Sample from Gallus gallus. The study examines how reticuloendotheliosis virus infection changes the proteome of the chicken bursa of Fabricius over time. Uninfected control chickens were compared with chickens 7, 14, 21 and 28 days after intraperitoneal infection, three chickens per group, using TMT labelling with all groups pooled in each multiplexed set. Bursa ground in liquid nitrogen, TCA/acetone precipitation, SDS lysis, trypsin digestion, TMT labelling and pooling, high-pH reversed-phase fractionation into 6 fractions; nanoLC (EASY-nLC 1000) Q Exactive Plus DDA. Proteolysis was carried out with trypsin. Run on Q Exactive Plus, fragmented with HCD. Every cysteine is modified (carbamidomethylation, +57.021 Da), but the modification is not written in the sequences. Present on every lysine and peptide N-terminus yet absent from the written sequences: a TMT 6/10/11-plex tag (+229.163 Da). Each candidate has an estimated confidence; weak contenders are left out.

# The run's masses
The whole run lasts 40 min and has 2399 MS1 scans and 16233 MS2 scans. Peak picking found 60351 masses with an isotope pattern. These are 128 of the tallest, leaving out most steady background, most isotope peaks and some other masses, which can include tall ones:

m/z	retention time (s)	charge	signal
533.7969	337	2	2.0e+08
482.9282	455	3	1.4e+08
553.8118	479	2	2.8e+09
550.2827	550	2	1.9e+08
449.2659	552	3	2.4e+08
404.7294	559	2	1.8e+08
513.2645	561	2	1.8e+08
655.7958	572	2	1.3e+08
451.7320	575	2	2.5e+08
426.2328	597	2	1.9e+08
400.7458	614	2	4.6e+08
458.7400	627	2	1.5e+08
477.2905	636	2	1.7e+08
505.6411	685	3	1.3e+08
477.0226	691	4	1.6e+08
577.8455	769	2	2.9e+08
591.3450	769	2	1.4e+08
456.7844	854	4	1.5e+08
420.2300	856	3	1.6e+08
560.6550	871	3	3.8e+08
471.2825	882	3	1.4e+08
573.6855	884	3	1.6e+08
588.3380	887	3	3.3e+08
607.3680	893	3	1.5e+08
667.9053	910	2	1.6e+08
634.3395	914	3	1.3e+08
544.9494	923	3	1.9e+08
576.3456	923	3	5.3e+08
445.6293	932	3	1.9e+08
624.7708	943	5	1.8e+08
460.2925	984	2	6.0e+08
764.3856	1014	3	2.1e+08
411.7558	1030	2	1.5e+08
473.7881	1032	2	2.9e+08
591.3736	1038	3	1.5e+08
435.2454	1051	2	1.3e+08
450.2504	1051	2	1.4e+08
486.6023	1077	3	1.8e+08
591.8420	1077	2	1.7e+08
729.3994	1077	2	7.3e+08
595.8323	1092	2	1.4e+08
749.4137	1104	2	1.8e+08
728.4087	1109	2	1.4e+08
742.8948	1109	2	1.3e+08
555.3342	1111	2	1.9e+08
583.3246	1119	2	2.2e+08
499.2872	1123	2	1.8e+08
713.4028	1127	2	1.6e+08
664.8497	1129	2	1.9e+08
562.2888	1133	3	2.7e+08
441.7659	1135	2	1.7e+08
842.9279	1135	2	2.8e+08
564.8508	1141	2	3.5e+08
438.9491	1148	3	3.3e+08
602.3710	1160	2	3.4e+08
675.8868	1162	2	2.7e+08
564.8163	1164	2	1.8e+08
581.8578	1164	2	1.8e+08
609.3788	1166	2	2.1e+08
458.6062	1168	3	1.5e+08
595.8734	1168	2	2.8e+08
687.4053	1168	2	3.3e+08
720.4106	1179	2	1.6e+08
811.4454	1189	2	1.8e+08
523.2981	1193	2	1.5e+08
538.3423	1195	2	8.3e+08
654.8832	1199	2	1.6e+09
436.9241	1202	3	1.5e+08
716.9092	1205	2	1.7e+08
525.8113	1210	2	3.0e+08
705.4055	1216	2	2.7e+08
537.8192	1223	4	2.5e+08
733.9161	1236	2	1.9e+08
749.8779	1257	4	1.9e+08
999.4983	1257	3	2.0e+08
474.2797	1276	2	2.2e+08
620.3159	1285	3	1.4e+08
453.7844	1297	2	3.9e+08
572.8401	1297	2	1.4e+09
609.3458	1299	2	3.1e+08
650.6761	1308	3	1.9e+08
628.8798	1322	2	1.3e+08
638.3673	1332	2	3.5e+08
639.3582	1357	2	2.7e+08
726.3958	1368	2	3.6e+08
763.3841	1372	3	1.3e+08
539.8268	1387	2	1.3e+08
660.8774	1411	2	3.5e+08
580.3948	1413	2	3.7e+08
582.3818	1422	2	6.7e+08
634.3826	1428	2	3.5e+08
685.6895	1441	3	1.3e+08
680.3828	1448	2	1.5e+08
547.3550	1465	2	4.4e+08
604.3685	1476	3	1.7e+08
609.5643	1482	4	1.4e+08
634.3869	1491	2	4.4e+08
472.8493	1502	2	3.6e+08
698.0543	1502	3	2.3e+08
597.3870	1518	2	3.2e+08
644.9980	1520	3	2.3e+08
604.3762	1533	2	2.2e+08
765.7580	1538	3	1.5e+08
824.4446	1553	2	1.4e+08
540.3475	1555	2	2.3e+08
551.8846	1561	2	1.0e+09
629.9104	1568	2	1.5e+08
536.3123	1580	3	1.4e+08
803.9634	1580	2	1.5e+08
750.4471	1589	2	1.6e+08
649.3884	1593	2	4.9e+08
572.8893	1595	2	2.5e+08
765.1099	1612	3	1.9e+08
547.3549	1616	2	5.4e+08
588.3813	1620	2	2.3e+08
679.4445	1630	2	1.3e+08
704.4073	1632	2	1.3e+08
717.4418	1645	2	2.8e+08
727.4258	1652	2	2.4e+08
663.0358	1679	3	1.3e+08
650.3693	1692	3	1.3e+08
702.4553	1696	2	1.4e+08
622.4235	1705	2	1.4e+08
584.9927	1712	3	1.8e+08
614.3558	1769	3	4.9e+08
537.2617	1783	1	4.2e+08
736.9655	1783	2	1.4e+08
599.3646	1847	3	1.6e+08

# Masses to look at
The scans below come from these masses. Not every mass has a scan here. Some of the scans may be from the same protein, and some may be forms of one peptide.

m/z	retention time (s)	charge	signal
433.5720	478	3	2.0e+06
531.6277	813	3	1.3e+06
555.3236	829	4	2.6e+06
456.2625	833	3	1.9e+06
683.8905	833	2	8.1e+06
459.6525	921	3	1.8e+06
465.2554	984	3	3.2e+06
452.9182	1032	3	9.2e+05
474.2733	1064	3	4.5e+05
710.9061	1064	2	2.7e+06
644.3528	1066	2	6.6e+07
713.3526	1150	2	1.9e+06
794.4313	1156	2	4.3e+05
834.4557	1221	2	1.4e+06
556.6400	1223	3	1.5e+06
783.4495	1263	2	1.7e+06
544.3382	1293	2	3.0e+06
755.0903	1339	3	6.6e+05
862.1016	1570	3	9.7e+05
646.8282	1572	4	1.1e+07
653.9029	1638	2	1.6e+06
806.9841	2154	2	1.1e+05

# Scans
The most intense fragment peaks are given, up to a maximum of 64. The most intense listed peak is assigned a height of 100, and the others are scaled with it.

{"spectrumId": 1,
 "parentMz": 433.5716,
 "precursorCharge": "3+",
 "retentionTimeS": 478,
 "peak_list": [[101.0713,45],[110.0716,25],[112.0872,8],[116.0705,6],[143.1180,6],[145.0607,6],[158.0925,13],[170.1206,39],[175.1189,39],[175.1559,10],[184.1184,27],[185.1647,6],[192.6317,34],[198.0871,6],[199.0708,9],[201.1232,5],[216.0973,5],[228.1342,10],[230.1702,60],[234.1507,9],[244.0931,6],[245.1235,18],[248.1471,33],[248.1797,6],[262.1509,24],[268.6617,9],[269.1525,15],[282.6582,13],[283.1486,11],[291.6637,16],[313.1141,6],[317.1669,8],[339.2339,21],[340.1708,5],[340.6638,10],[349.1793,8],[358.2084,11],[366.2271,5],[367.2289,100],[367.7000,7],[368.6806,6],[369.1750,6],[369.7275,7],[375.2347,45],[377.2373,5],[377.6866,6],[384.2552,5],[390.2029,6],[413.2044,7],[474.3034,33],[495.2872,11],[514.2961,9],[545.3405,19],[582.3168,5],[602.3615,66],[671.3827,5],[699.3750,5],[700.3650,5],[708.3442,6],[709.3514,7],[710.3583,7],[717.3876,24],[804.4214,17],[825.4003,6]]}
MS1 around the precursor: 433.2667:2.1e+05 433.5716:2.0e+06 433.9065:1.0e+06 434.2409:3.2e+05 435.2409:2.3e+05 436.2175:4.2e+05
Matched peaks: 101.0713 = imm Q; 110.0716 = imm H; 112.0872 = imm R-NH3; 158.0925 = y1-NH3; 175.1189 = y1; 184.1184 = b1++; 198.0871 = QS-H2O internal; 201.1232 = IS internal; 216.0973 = QS internal; 228.1342 = GAV internal; 230.1702 = whole tag; 244.0931 = N(deam)GA internal; 245.1235 = y2-NH3; 248.1471 = b2++; 262.1509 = y2; 282.6582 = b3-H2O++; 283.1486 = b3-NH3++; 291.6637 = b3++; 339.2339 = a1; 340.1708 = b4-H2O++; 340.6638 = b4-NH3++; 349.1793 = b4++; 358.2084 = y3-NH3; 367.2289 = b1; 368.6806 = b5-H2O++; 369.1750 = b5-NH3++; 375.2347 = y3; 377.6866 = b5++; 413.2044 = b6++; 474.3034 = y4; 495.2872 = b2; 545.3405 = y5; 582.3168 = b3; 602.3615 = y6; 699.3750 = y7-H2O; 700.3650 = y7-NH3; 717.3876 = y7; 804.4214 = y8; 825.4003 = b6
Peptide: HQSN(deam)GAVISR
ID confidence: very strong, 99%
From: phosphatidylinositol-3,5-bisphosphate 3-phosphatase (MTMR3, A0A8V0X4W3)

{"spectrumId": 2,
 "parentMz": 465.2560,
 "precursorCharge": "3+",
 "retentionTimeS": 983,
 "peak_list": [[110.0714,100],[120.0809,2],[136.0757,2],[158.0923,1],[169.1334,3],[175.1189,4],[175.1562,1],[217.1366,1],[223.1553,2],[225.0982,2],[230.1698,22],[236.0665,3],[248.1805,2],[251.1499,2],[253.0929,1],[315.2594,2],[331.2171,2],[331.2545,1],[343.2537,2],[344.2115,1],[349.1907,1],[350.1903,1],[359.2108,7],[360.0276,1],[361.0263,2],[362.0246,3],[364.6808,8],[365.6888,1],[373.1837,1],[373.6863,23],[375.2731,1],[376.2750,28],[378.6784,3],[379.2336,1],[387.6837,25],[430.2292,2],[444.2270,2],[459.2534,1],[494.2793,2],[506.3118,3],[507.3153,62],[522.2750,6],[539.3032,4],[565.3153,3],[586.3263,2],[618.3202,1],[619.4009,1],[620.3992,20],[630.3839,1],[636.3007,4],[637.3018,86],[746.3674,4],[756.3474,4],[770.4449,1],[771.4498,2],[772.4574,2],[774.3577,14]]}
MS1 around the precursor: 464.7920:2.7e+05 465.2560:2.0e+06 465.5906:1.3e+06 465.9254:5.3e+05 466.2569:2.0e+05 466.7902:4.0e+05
Matched peaks: 110.0714 = imm H; 136.0757 = imm Y; 223.1553 = HL-CO internal; 225.0982 = DH-CO internal; 230.1698 = whole tag; 251.1499 = HL internal; 253.0929 = DH internal; 331.2171 = a1; 359.2108 = b1; 376.2750 = y1; 378.6784 = b4-H2O++; 379.2336 = y4++; 387.6837 = b4++; 444.2270 = b5++; 459.2534 = prec-H2O+++; 494.2793 = a2; 507.3153 = y2; 522.2750 = b2; 620.3992 = y3; 637.3018 = b3; 746.3674 = a4; 756.3474 = b4-H2O; 774.3577 = b4
Peptide: EYDHLMK
ID confidence: very strong, 99%
From: Endoplasmic reticulum transmembrane protein (BCAP29, E1C310)

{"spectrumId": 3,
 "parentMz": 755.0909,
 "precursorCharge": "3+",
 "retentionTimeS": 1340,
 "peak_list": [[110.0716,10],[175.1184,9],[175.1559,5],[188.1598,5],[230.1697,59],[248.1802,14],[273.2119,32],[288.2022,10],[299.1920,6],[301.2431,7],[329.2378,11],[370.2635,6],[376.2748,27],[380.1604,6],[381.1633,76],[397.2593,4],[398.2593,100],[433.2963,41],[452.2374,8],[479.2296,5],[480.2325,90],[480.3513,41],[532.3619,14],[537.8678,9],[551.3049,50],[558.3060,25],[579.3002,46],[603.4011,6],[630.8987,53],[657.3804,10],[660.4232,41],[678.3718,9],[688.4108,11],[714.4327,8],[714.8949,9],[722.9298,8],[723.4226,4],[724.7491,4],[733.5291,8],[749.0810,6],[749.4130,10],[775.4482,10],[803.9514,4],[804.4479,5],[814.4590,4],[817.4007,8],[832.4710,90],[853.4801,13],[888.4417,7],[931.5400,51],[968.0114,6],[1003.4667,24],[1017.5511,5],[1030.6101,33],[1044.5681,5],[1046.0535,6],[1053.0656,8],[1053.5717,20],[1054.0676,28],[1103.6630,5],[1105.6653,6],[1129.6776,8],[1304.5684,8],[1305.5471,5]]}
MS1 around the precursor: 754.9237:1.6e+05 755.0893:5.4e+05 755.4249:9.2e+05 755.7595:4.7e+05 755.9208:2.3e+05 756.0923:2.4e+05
Matched peaks: 230.1697 = whole tag; 301.2431 = a1; 329.2378 = b1; 376.2748 = y1; 480.3513 = y4++; 537.8678 = y5++; 558.3060 = b3; 630.8987 = y7++; 657.3804 = b4; 688.4108 = y8++; 733.5291 = y2; 749.0810 = prec-H2O+++; 749.4130 = prec-NH3+++; 803.9514 = y10++; 804.4479 = y10++ isotope; 817.4007 = b5; 853.4801 = y11++; 888.4417 = b6; 968.0114 = y13++; 1003.4667 = b7; 1304.5684 = b10
Peptide: VNDVCAN(deam)GEDLIKK
ID confidence: very strong, 99%
From: Spectrin alpha chain, non-erythrocytic 1 (SPTAN1, P07751)

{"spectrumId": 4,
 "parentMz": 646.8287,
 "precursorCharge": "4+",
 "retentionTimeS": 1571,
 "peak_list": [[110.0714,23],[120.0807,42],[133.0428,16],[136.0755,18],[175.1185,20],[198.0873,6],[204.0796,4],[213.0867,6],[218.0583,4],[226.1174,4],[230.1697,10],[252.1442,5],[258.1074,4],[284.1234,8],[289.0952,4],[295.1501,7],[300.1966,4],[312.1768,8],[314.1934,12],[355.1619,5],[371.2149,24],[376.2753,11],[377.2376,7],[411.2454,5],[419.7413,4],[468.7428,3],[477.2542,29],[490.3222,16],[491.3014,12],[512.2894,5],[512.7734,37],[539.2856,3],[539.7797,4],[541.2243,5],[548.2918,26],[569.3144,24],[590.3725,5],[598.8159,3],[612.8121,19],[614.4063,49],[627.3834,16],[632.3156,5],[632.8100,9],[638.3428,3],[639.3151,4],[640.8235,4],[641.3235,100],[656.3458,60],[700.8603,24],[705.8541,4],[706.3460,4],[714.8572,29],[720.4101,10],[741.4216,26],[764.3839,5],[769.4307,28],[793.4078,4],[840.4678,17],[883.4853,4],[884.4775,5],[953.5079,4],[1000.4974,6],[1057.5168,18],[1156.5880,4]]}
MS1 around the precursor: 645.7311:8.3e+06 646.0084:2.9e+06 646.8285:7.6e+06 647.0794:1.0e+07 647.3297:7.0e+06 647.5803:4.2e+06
Matched peaks: 110.0714 = imm H; 120.0807 = imm F; 133.0428 = imm C(cam); 175.1185 = y1; 213.0867 = PD internal; 218.0583 = GC internal; 230.1697 = whole tag; 258.1074 = DAA internal; 284.1234 = PDA internal; 289.0952 = GCA internal; 295.1501 = y2-NH3; 312.1768 = y2; 314.1934 = b3++; 355.1619 = PDAA internal; 371.2149 = b4++; 377.2376 = b1; 411.2454 = y3; 419.7413 = b5++; 468.7428 = b6-NH3++; 477.2542 = b6++; 490.3222 = b2; 512.2894 = y4; 512.7734 = b7++; 539.2856 = b8-H2O++; 539.7797 = b8-NH3++; 541.2243 = PDAAEG internal; 548.2918 = b8++; 569.3144 = y5; 612.8121 = b9++; 627.3834 = b3; 632.3156 = b10-H2O++; 632.8100 = b10-NH3++; 639.3151 = y6-NH3; 641.3235 = b10++; 656.3458 = y6; 705.8541 = b11-H2O++; 706.3460 = b11-NH3++; 714.8572 = b11++; 741.4216 = b4; 764.3839 = b12++; 769.4307 = y7; 840.4678 = y8; 953.5079 = b6; 1000.4974 = y9; 1057.5168 = y10; 1156.5880 = y11
Peptide: FLHNPDAAEGFVGCALSGTVHR
ID confidence: very strong, 99%
From: Methanethiol oxidase (SELENBP1, A0A8V1ABZ5)

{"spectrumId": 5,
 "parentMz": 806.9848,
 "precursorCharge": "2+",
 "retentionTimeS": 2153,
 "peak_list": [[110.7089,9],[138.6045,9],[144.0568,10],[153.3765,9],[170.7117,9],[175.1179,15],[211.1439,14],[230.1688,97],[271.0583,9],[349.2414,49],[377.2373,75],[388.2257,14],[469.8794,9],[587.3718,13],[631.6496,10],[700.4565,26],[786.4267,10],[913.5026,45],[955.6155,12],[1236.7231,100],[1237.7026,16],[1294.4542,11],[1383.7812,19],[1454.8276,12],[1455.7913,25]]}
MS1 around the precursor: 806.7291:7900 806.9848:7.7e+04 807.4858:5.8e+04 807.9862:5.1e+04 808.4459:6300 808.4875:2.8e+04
Matched peaks: 175.1179 = y1; 211.1439 = PL internal; 230.1688 = whole tag; 349.2414 = a1; 377.2373 = b1; 388.2257 = y3; 587.3718 = b3; 700.4565 = b4; 913.5026 = y8; 1236.7231 = y11
Peptide: FPLLPSVLENVR
ID confidence: strong, 85%
From: Kelch like family member 6 (KLHL6, F1P3D7)

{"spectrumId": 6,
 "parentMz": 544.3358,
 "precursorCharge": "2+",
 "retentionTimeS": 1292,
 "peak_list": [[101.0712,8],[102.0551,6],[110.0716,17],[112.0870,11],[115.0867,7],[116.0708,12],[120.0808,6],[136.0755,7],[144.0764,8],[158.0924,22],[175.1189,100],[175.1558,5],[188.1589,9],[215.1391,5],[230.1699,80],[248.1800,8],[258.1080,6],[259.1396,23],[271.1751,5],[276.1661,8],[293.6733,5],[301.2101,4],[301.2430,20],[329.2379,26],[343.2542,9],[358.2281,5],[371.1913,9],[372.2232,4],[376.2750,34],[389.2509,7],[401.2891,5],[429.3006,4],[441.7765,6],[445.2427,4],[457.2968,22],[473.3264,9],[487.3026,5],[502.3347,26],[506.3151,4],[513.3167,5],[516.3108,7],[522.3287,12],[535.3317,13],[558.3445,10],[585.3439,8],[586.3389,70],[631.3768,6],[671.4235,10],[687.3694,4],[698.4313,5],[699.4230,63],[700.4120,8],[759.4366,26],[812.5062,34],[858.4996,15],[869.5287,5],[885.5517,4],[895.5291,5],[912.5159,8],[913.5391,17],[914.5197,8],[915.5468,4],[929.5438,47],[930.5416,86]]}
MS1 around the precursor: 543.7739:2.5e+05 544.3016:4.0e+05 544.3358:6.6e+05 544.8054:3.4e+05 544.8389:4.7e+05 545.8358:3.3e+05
Matched peaks: 101.0712 = imm Q; 102.0551 = imm E; 112.0870 = imm R-NH3; 158.0924 = y1-NH3; 175.1189 = y1; 215.1391 = LT internal; 230.1699 = whole tag; 258.1080 = QE internal; 259.1396 = y2-NH3; 276.1661 = y2; 301.2430 = a1; 329.2379 = b1; 371.1913 = QEL internal; 372.2232 = y3-NH3; 389.2509 = y3; 429.3006 = a2; 457.2968 = b2; 502.3347 = y4; 535.3317 = prec-H2O++; 558.3445 = a3; 586.3389 = b3; 631.3768 = y5; 671.4235 = a4; 699.4230 = b4; 759.4366 = y6; 812.5062 = b5
Peptide: VQELLTR
ID confidence: strong, 90%
From: Terminal uridylyl transferase 4 (ZCCHC11, A0A8V1A0M0)

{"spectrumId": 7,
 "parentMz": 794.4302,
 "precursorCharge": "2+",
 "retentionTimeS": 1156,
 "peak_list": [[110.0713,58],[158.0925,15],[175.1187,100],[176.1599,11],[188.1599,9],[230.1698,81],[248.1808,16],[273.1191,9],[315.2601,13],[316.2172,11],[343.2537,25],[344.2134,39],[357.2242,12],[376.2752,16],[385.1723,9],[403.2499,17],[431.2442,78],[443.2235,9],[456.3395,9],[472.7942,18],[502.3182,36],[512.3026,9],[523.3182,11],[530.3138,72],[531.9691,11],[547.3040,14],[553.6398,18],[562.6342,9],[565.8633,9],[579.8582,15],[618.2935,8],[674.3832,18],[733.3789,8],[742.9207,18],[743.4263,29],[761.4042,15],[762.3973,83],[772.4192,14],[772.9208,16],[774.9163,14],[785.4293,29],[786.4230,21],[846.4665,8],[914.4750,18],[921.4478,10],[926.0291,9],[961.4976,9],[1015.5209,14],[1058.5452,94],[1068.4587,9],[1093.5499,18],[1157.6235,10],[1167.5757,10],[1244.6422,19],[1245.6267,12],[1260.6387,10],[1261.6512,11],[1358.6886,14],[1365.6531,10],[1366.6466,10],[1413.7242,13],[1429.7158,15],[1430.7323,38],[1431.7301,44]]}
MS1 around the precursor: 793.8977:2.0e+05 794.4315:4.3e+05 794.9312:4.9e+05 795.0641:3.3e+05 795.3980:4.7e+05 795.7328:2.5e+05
Matched peaks: 158.0925 = y1-NH3; 175.1187 = y1; 230.1698 = whole tag; 273.1191 = y2-NH3; 316.2172 = a1; 344.2134 = b1; 385.1723 = PTGE internal; 403.2499 = a2; 431.2442 = b2; 443.2235 = y4-NH3; 502.3182 = a3; 512.3026 = b3-H2O; 530.3138 = b3; 674.3832 = y6; 785.4293 = b6; 914.4750 = b7; 961.4976 = y9; 1015.5209 = b8; 1058.5452 = y10; 1157.6235 = y11; 1244.6422 = y12; 1413.7242 = b12
Peptide: NSVPTGETLGLDR
ID confidence: very strong, 99%
From: BCL6 corepressor (BCOR, A0A8V0XGB3)

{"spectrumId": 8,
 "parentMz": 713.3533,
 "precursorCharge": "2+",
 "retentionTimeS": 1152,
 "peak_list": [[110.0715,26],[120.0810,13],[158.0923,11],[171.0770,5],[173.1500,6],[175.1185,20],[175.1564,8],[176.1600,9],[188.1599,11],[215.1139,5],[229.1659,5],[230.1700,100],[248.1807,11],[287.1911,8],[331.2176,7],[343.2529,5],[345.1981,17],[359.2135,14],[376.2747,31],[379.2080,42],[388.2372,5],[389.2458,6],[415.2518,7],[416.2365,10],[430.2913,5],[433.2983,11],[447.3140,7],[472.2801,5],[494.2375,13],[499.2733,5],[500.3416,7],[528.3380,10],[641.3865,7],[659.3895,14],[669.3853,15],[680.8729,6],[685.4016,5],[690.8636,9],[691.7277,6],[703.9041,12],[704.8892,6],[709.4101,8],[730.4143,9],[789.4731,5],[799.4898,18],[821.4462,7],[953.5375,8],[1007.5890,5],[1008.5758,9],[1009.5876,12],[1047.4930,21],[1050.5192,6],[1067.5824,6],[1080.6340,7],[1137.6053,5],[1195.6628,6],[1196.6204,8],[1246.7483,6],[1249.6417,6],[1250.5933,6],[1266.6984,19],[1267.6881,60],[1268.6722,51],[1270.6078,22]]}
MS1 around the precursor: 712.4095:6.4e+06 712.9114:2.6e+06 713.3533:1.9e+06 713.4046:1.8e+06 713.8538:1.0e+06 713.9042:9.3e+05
Matched peaks: 120.0810 = imm F; 158.0923 = y1-NH3; 175.1185 = y1; 215.1139 = y2-NH3; 230.1700 = whole tag; 287.1911 = b1; 379.2080 = y3; 415.2518 = b2; 494.2375 = y4; 500.3416 = a3; 528.3380 = b3; 730.4143 = b5; 1047.4930 = b8
Peptide: GQLMASDDFGR
ID confidence: very strong, 99%
From: Spectrin alpha chain, non-erythrocytic 1 (SPTAN1, P07751)

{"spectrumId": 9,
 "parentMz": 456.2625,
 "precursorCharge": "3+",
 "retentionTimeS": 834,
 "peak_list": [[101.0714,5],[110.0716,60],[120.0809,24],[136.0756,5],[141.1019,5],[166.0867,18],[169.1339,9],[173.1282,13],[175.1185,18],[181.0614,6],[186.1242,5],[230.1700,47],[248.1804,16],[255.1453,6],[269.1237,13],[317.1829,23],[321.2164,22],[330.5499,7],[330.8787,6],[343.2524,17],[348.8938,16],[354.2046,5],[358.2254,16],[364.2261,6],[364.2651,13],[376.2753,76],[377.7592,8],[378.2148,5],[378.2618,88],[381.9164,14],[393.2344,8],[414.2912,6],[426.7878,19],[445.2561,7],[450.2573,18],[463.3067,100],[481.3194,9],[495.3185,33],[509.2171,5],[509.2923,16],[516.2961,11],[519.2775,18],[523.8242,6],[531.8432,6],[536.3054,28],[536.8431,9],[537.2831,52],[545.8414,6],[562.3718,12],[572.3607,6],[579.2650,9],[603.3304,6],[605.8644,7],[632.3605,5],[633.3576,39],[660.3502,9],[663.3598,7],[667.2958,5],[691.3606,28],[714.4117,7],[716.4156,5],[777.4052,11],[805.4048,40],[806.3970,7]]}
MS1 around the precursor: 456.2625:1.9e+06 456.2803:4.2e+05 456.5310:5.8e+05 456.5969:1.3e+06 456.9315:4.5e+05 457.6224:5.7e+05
Matched peaks: 136.0756 = imm Y; 230.1700 = whole tag; 269.1237 = PGN internal; 376.2753 = y1; 393.2344 = b1; 450.2573 = b2; 463.3067 = y2; 509.2923 = a3; 519.2775 = b3-H2O; 537.2831 = b3; 562.3718 = y3; 691.3606 = b5; 716.4156 = y5-NH3; 777.4052 = a6; 805.4048 = b6
Peptide: YGSPGNVSK
ID confidence: very strong, 99%
From: Importin 7 (IPO7, A0A8V0ZGU8)

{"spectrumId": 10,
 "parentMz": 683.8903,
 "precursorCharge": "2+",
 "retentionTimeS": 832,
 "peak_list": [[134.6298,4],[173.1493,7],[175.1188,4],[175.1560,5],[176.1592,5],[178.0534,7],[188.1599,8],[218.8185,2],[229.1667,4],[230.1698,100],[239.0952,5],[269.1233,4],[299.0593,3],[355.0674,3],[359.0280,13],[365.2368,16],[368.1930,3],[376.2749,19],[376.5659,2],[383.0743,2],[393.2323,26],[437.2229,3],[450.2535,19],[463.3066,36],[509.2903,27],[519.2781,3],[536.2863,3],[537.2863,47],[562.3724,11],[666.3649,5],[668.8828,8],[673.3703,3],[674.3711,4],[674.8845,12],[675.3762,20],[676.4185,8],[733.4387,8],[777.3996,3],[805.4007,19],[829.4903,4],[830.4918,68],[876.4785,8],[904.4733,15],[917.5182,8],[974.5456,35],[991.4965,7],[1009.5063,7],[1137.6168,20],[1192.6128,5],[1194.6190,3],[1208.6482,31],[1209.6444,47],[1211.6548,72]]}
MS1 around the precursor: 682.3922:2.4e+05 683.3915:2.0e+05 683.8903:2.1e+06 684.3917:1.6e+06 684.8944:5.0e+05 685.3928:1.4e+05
Same neutral mass as scan 9, at another charge and at about the same time. The peaks in common include that scan's b1, b2, b3, b6, y1, y2 and y3.
Matched peaks: 230.1698 = whole tag; 269.1233 = PGN internal; 365.2368 = a1; 368.1930 = PGNV internal; 376.2749 = y1; 393.2323 = b1; 450.2535 = b2; 463.3066 = y2; 509.2903 = a3; 519.2781 = b3-H2O; 537.2863 = b3; 562.3724 = y3; 674.8845 = prec-H2O++; 675.3762 = prec-NH3++; 676.4185 = y4; 733.4387 = y5; 805.4007 = b6; 830.4918 = y6; 876.4785 = a7; 904.4733 = b7; 917.5182 = y7; 974.5456 = y8; 991.4965 = b8
Peptide: YGSPGNVSK
ID confidence: very strong, 99%
From: Importin 7 (IPO7, A0A8V0ZGU8)

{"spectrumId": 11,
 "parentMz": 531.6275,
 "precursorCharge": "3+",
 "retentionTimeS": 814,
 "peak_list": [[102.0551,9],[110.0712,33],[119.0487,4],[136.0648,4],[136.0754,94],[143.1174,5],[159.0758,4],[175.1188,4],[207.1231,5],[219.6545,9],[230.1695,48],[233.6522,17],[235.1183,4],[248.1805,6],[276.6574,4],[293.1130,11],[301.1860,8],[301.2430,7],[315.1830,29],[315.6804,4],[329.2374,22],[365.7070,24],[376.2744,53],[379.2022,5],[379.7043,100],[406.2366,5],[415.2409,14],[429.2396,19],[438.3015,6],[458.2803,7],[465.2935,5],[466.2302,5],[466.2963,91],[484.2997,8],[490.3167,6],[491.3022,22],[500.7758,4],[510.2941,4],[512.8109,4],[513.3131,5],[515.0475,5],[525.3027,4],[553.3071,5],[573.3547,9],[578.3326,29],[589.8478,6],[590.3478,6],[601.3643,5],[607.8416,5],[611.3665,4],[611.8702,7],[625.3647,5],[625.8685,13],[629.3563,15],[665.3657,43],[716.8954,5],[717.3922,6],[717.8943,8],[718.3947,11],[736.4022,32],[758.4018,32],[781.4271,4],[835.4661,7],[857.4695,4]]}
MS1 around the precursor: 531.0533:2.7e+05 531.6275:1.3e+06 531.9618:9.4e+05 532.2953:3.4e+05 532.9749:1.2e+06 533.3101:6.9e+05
Matched peaks: 102.0551 = imm E; 110.0712 = imm H; 136.0754 = imm Y; 159.0758 = AS internal; 230.1695 = whole tag; 233.6522 = b2++; 293.1130 = YE internal; 301.2430 = a1; 315.1830 = b3++; 329.2374 = b1; 376.2744 = y1; 379.7043 = b4++; 429.2396 = b5++; 438.3015 = a2; 466.2963 = b2; 491.3022 = y2; 578.3326 = y3; 601.3643 = a3; 629.3563 = b3; 665.3657 = y4; 718.3947 = y5-H2O; 736.4022 = y5; 758.4018 = b4; 835.4661 = y6; 857.4695 = b5
Peptide: VHYEVASSDK
ID confidence: very strong, 99%
From: BCL6 corepressor (BCOR, A0A8V0XGB3)

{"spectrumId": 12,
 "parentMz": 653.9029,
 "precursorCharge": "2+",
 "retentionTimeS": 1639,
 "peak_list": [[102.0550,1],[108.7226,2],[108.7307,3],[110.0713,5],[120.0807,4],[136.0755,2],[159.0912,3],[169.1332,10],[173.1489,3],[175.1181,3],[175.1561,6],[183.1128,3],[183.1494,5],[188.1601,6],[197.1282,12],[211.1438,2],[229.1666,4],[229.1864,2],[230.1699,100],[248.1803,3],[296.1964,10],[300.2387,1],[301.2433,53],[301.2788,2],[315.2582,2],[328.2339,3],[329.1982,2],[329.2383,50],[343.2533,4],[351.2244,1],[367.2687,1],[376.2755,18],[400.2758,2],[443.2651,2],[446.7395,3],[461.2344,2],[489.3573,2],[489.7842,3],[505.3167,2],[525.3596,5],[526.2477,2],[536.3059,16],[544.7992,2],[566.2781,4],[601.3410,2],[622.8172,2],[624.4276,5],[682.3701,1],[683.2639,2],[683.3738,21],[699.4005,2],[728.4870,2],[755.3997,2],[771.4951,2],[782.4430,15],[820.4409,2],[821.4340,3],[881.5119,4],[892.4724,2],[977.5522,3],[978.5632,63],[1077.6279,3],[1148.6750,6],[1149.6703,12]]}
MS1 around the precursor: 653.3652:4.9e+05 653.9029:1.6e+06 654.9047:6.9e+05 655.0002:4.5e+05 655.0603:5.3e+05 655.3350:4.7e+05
Matched peaks: 120.0807 = imm F; 169.1332 = PV-CO internal; 197.1282 = PV internal; 230.1699 = whole tag; 296.1964 = PVV internal; 301.2433 = a1; 329.2383 = b1; 376.2755 = y1; 443.2651 = PVVF internal; 489.7842 = y6++; 525.3596 = b3; 536.3059 = y2; 624.4276 = b4; 683.3738 = y3; 771.4951 = b5; 782.4430 = y4; 881.5119 = y5; 978.5632 = y6
Peptide: VPVVFCK
ID confidence: very strong, 99%
From: Terminal uridylyl transferase 4 (ZCCHC11, A0A8V1A0M0)

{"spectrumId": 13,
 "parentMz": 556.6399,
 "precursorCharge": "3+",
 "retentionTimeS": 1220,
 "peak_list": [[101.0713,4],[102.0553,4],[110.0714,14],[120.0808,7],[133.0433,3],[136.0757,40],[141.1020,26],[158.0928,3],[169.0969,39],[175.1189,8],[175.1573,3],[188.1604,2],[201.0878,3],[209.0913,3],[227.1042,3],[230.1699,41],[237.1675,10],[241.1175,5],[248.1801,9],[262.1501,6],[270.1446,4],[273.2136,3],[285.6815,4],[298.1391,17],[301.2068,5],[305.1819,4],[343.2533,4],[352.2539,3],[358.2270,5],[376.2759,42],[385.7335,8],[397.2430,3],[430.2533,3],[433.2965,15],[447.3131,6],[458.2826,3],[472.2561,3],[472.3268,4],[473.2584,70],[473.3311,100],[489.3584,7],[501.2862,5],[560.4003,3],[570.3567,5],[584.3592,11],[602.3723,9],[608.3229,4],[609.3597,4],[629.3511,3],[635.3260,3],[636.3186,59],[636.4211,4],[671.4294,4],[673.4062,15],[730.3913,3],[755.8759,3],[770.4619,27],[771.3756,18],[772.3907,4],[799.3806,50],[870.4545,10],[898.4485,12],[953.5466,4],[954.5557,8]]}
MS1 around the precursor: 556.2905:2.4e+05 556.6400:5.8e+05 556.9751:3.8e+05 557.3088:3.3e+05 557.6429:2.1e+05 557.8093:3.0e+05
Matched peaks: 102.0553 = imm E; 136.0757 = imm Y; 141.1020 = PA-CO internal; 169.0969 = PA internal; 201.0878 = AE internal; 209.0913 = EP-H2O internal; 227.1042 = EP internal; 230.1699 = whole tag; 237.1675 = y2++; 273.2136 = a1; 298.1391 = PAE internal; 301.2068 = b1; 358.2270 = b2; 376.2759 = y1; 385.7335 = y5++; 473.2584 = b3; 473.3311 = y2; 584.3592 = y3-H2O; 602.3723 = y3; 608.3229 = a4; 636.3186 = b4; 673.4062 = y4; 770.4619 = y5; 799.3806 = b5; 870.4545 = a6; 898.4485 = b6
Peptide: AGN(deam)YYVPAEPK
ID confidence: very strong, 99%
From: Large ribosomal subunit protein uL30 (RPL7, Q5ZJ56)

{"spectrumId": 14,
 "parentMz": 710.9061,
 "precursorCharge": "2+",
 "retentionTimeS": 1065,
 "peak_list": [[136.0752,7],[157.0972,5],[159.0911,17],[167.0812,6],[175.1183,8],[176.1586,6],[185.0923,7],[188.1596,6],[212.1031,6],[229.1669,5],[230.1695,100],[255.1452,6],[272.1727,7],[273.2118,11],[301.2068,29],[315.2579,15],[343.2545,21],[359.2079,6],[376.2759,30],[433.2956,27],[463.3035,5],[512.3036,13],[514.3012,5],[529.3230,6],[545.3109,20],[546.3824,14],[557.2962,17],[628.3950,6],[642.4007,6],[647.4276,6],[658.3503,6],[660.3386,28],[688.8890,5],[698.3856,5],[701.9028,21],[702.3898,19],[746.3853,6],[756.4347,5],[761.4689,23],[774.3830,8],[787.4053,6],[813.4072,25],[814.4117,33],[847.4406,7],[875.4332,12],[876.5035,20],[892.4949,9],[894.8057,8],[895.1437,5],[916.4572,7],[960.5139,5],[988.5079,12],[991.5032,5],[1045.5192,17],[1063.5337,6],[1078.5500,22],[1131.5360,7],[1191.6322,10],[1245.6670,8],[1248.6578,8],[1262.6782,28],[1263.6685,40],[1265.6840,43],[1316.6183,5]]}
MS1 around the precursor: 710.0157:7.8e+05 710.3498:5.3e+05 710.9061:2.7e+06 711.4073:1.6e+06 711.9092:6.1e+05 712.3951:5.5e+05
Matched peaks: 230.1695 = whole tag; 315.2579 = a1; 343.2545 = b1; 376.2759 = y1; 433.2956 = y2; 545.3109 = b3; 546.3824 = y3; 647.4276 = y4; 660.3386 = b4; 701.9028 = prec-H2O++; 702.3898 = prec-NH3++; 746.3853 = a5; 761.4689 = y5; 774.3830 = b5; 875.4332 = b6; 876.5035 = y6; 960.5139 = a7; 988.5079 = b7; 1045.5192 = b8; 1078.5500 = y8
Peptide: LSDDNTIGK
ID confidence: very strong, 99%
From: Spectrin alpha chain, non-erythrocytic 1 (SPTAN1, P07751)
Probable co-eluting peptide: APNWDPSSGAEQTPTSPR [z=3] - 175.1183 = y1; 272.1727 = y2; 512.3036 = b3; 658.3503 = y6; 698.3856 = b4; 813.4072 = b5

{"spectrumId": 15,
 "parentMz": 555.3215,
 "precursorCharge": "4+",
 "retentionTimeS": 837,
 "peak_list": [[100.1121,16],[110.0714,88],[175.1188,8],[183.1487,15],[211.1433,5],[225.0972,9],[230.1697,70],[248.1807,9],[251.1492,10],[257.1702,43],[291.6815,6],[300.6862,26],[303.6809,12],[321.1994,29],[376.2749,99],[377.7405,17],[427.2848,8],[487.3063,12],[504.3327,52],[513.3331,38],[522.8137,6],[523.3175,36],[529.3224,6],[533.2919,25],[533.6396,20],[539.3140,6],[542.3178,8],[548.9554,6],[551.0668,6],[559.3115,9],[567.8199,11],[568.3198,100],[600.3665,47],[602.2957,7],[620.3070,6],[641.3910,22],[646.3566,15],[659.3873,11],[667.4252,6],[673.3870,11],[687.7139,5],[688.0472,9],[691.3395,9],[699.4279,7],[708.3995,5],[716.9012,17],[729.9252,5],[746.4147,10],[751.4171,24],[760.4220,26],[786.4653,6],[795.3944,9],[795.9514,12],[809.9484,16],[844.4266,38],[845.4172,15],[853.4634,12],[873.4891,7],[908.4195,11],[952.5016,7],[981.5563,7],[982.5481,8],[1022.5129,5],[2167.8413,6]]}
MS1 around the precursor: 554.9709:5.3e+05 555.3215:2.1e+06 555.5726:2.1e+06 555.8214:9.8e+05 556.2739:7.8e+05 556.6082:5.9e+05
Matched peaks: 110.0714 = imm H; 183.1487 = PL-CO internal; 211.1433 = PL internal; 225.0972 = SH internal; 230.1697 = whole tag; 257.1702 = y2++; 291.6815 = y3-H2O++; 300.6862 = y3++; 376.2749 = y1; 513.3331 = y2; 542.3178 = y8++; 551.0668 = prec-NH3++++; 559.3115 = b7-H2O++; 568.3198 = b7++; 600.3665 = y3; 602.2957 = b4-H2O; 620.3070 = b4; 673.3870 = b9++; 691.3395 = b5; 699.4279 = y4; 708.3995 = b10-NH3++; 716.9012 = b10++; 751.4171 = b11-H2O++; 760.4220 = b11++; 786.4653 = y5; 809.9484 = b12++; 853.4634 = b13++; 873.4891 = y6
Peptide: DSTSASKPLSSVSHK
ID confidence: very strong, 99%
From: Biorientation of chromosomes in cell division 1 like 1 (BOD1L1, A0A8V0Y0I4)

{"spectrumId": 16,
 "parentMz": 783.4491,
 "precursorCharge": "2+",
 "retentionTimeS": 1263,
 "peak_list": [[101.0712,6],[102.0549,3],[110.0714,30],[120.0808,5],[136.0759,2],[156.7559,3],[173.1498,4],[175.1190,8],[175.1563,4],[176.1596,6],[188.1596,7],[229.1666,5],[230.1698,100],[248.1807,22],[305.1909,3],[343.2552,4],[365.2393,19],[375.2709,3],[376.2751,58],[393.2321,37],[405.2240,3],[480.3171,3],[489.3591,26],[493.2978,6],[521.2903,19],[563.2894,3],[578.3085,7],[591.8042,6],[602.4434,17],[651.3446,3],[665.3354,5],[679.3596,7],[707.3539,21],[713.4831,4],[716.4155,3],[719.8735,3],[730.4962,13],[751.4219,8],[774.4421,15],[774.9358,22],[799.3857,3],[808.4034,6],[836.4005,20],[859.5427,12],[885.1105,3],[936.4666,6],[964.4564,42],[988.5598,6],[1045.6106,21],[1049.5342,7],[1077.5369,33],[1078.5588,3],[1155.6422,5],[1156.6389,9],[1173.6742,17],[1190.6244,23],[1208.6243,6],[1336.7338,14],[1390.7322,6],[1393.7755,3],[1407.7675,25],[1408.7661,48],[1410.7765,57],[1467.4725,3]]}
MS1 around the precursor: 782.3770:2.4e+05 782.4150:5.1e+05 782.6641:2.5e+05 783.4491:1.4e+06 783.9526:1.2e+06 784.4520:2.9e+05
Matched peaks: 101.0712 = imm Q; 102.0549 = imm E; 136.0759 = imm Y; 230.1698 = whole tag; 365.2393 = a1; 376.2751 = y1; 393.2321 = b1; 489.3591 = y2; 493.2978 = a2; 521.2903 = b2; 578.3085 = b3; 602.4434 = y3; 679.3596 = a4; 707.3539 = b4; 713.4831 = y4-NH3; 730.4962 = y4; 774.4421 = prec-H2O++; 774.9358 = prec-NH3++; 808.4034 = a5; 836.4005 = b5; 859.5427 = y5; 936.4666 = a6; 964.4564 = b6; 1045.6106 = y7; 1077.5369 = b7; 1155.6422 = y8-H2O; 1156.6389 = y8-NH3; 1173.6742 = y8; 1190.6244 = b8
Peptide: YQGEEQLLK
ID confidence: very strong, 99%
From: tRNA nucleotidyl transferase 1 (TRNT1, A0A1D5P668)

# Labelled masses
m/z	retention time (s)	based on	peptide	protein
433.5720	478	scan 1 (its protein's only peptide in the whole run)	HQSN(deam)GAVISR	MTMR3 (rests on one peptide)
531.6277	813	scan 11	VHYEVASSDK	BCOR
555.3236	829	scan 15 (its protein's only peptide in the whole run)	DSTSASKPLSSVSHK	BOD1L1 (rests on one peptide)
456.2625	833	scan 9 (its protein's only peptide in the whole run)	YGSPGNVSK	IPO7 (rests on one peptide)
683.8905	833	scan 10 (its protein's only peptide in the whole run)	YGSPGNVSK	IPO7 (rests on one peptide)
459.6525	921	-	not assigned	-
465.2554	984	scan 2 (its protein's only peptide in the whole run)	EYDHLMK	BCAP29 (rests on one peptide)
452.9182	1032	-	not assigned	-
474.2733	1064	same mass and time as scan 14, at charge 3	LSDDNTIGK	SPTAN1
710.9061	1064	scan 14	LSDDNTIGK	SPTAN1
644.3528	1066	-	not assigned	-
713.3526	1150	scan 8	GQLMASDDFGR	SPTAN1
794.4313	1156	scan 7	NSVPTGETLGLDR	BCOR
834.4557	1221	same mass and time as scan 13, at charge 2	AGN(deam)YYVPAEPK	RPL7
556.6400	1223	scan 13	AGN(deam)YYVPAEPK	RPL7
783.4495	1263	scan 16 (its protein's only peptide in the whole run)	YQGEEQLLK	TRNT1 (rests on one peptide)
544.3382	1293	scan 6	VQELLTR	ZCCHC11
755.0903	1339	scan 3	VNDVCAN(deam)GEDLIKK	SPTAN1
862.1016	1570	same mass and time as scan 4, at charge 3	FLHNPDAAEGFVGCALSGTVHR	SELENBP1
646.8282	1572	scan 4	FLHNPDAAEGFVGCALSGTVHR	SELENBP1
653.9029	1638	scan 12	VPVVFCK	ZCCHC11
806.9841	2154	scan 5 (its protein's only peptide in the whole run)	FPLLPSVLENVR	KLHL6 (rests on one peptide)

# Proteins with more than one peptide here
- Scans 3, 8 and 14: 3 peptides of Spectrin alpha chain, non-erythrocytic 1 (SPTAN1, P07751). These scans cover residues 275-285, 1835-1843 and 1931-1944 of its 2477 residues.
- Scans 6 and 12: 2 peptides of Terminal uridylyl transferase 4 (ZCCHC11, A0A8V1A0M0). These scans cover residues 401-407 and 606-612 of its 1637 residues.
- Scans 7 and 11: 2 peptides of BCL6 corepressor (BCOR, A0A8V0XGB3). These scans cover residues 157-169 and 769-778 of its 1759 residues.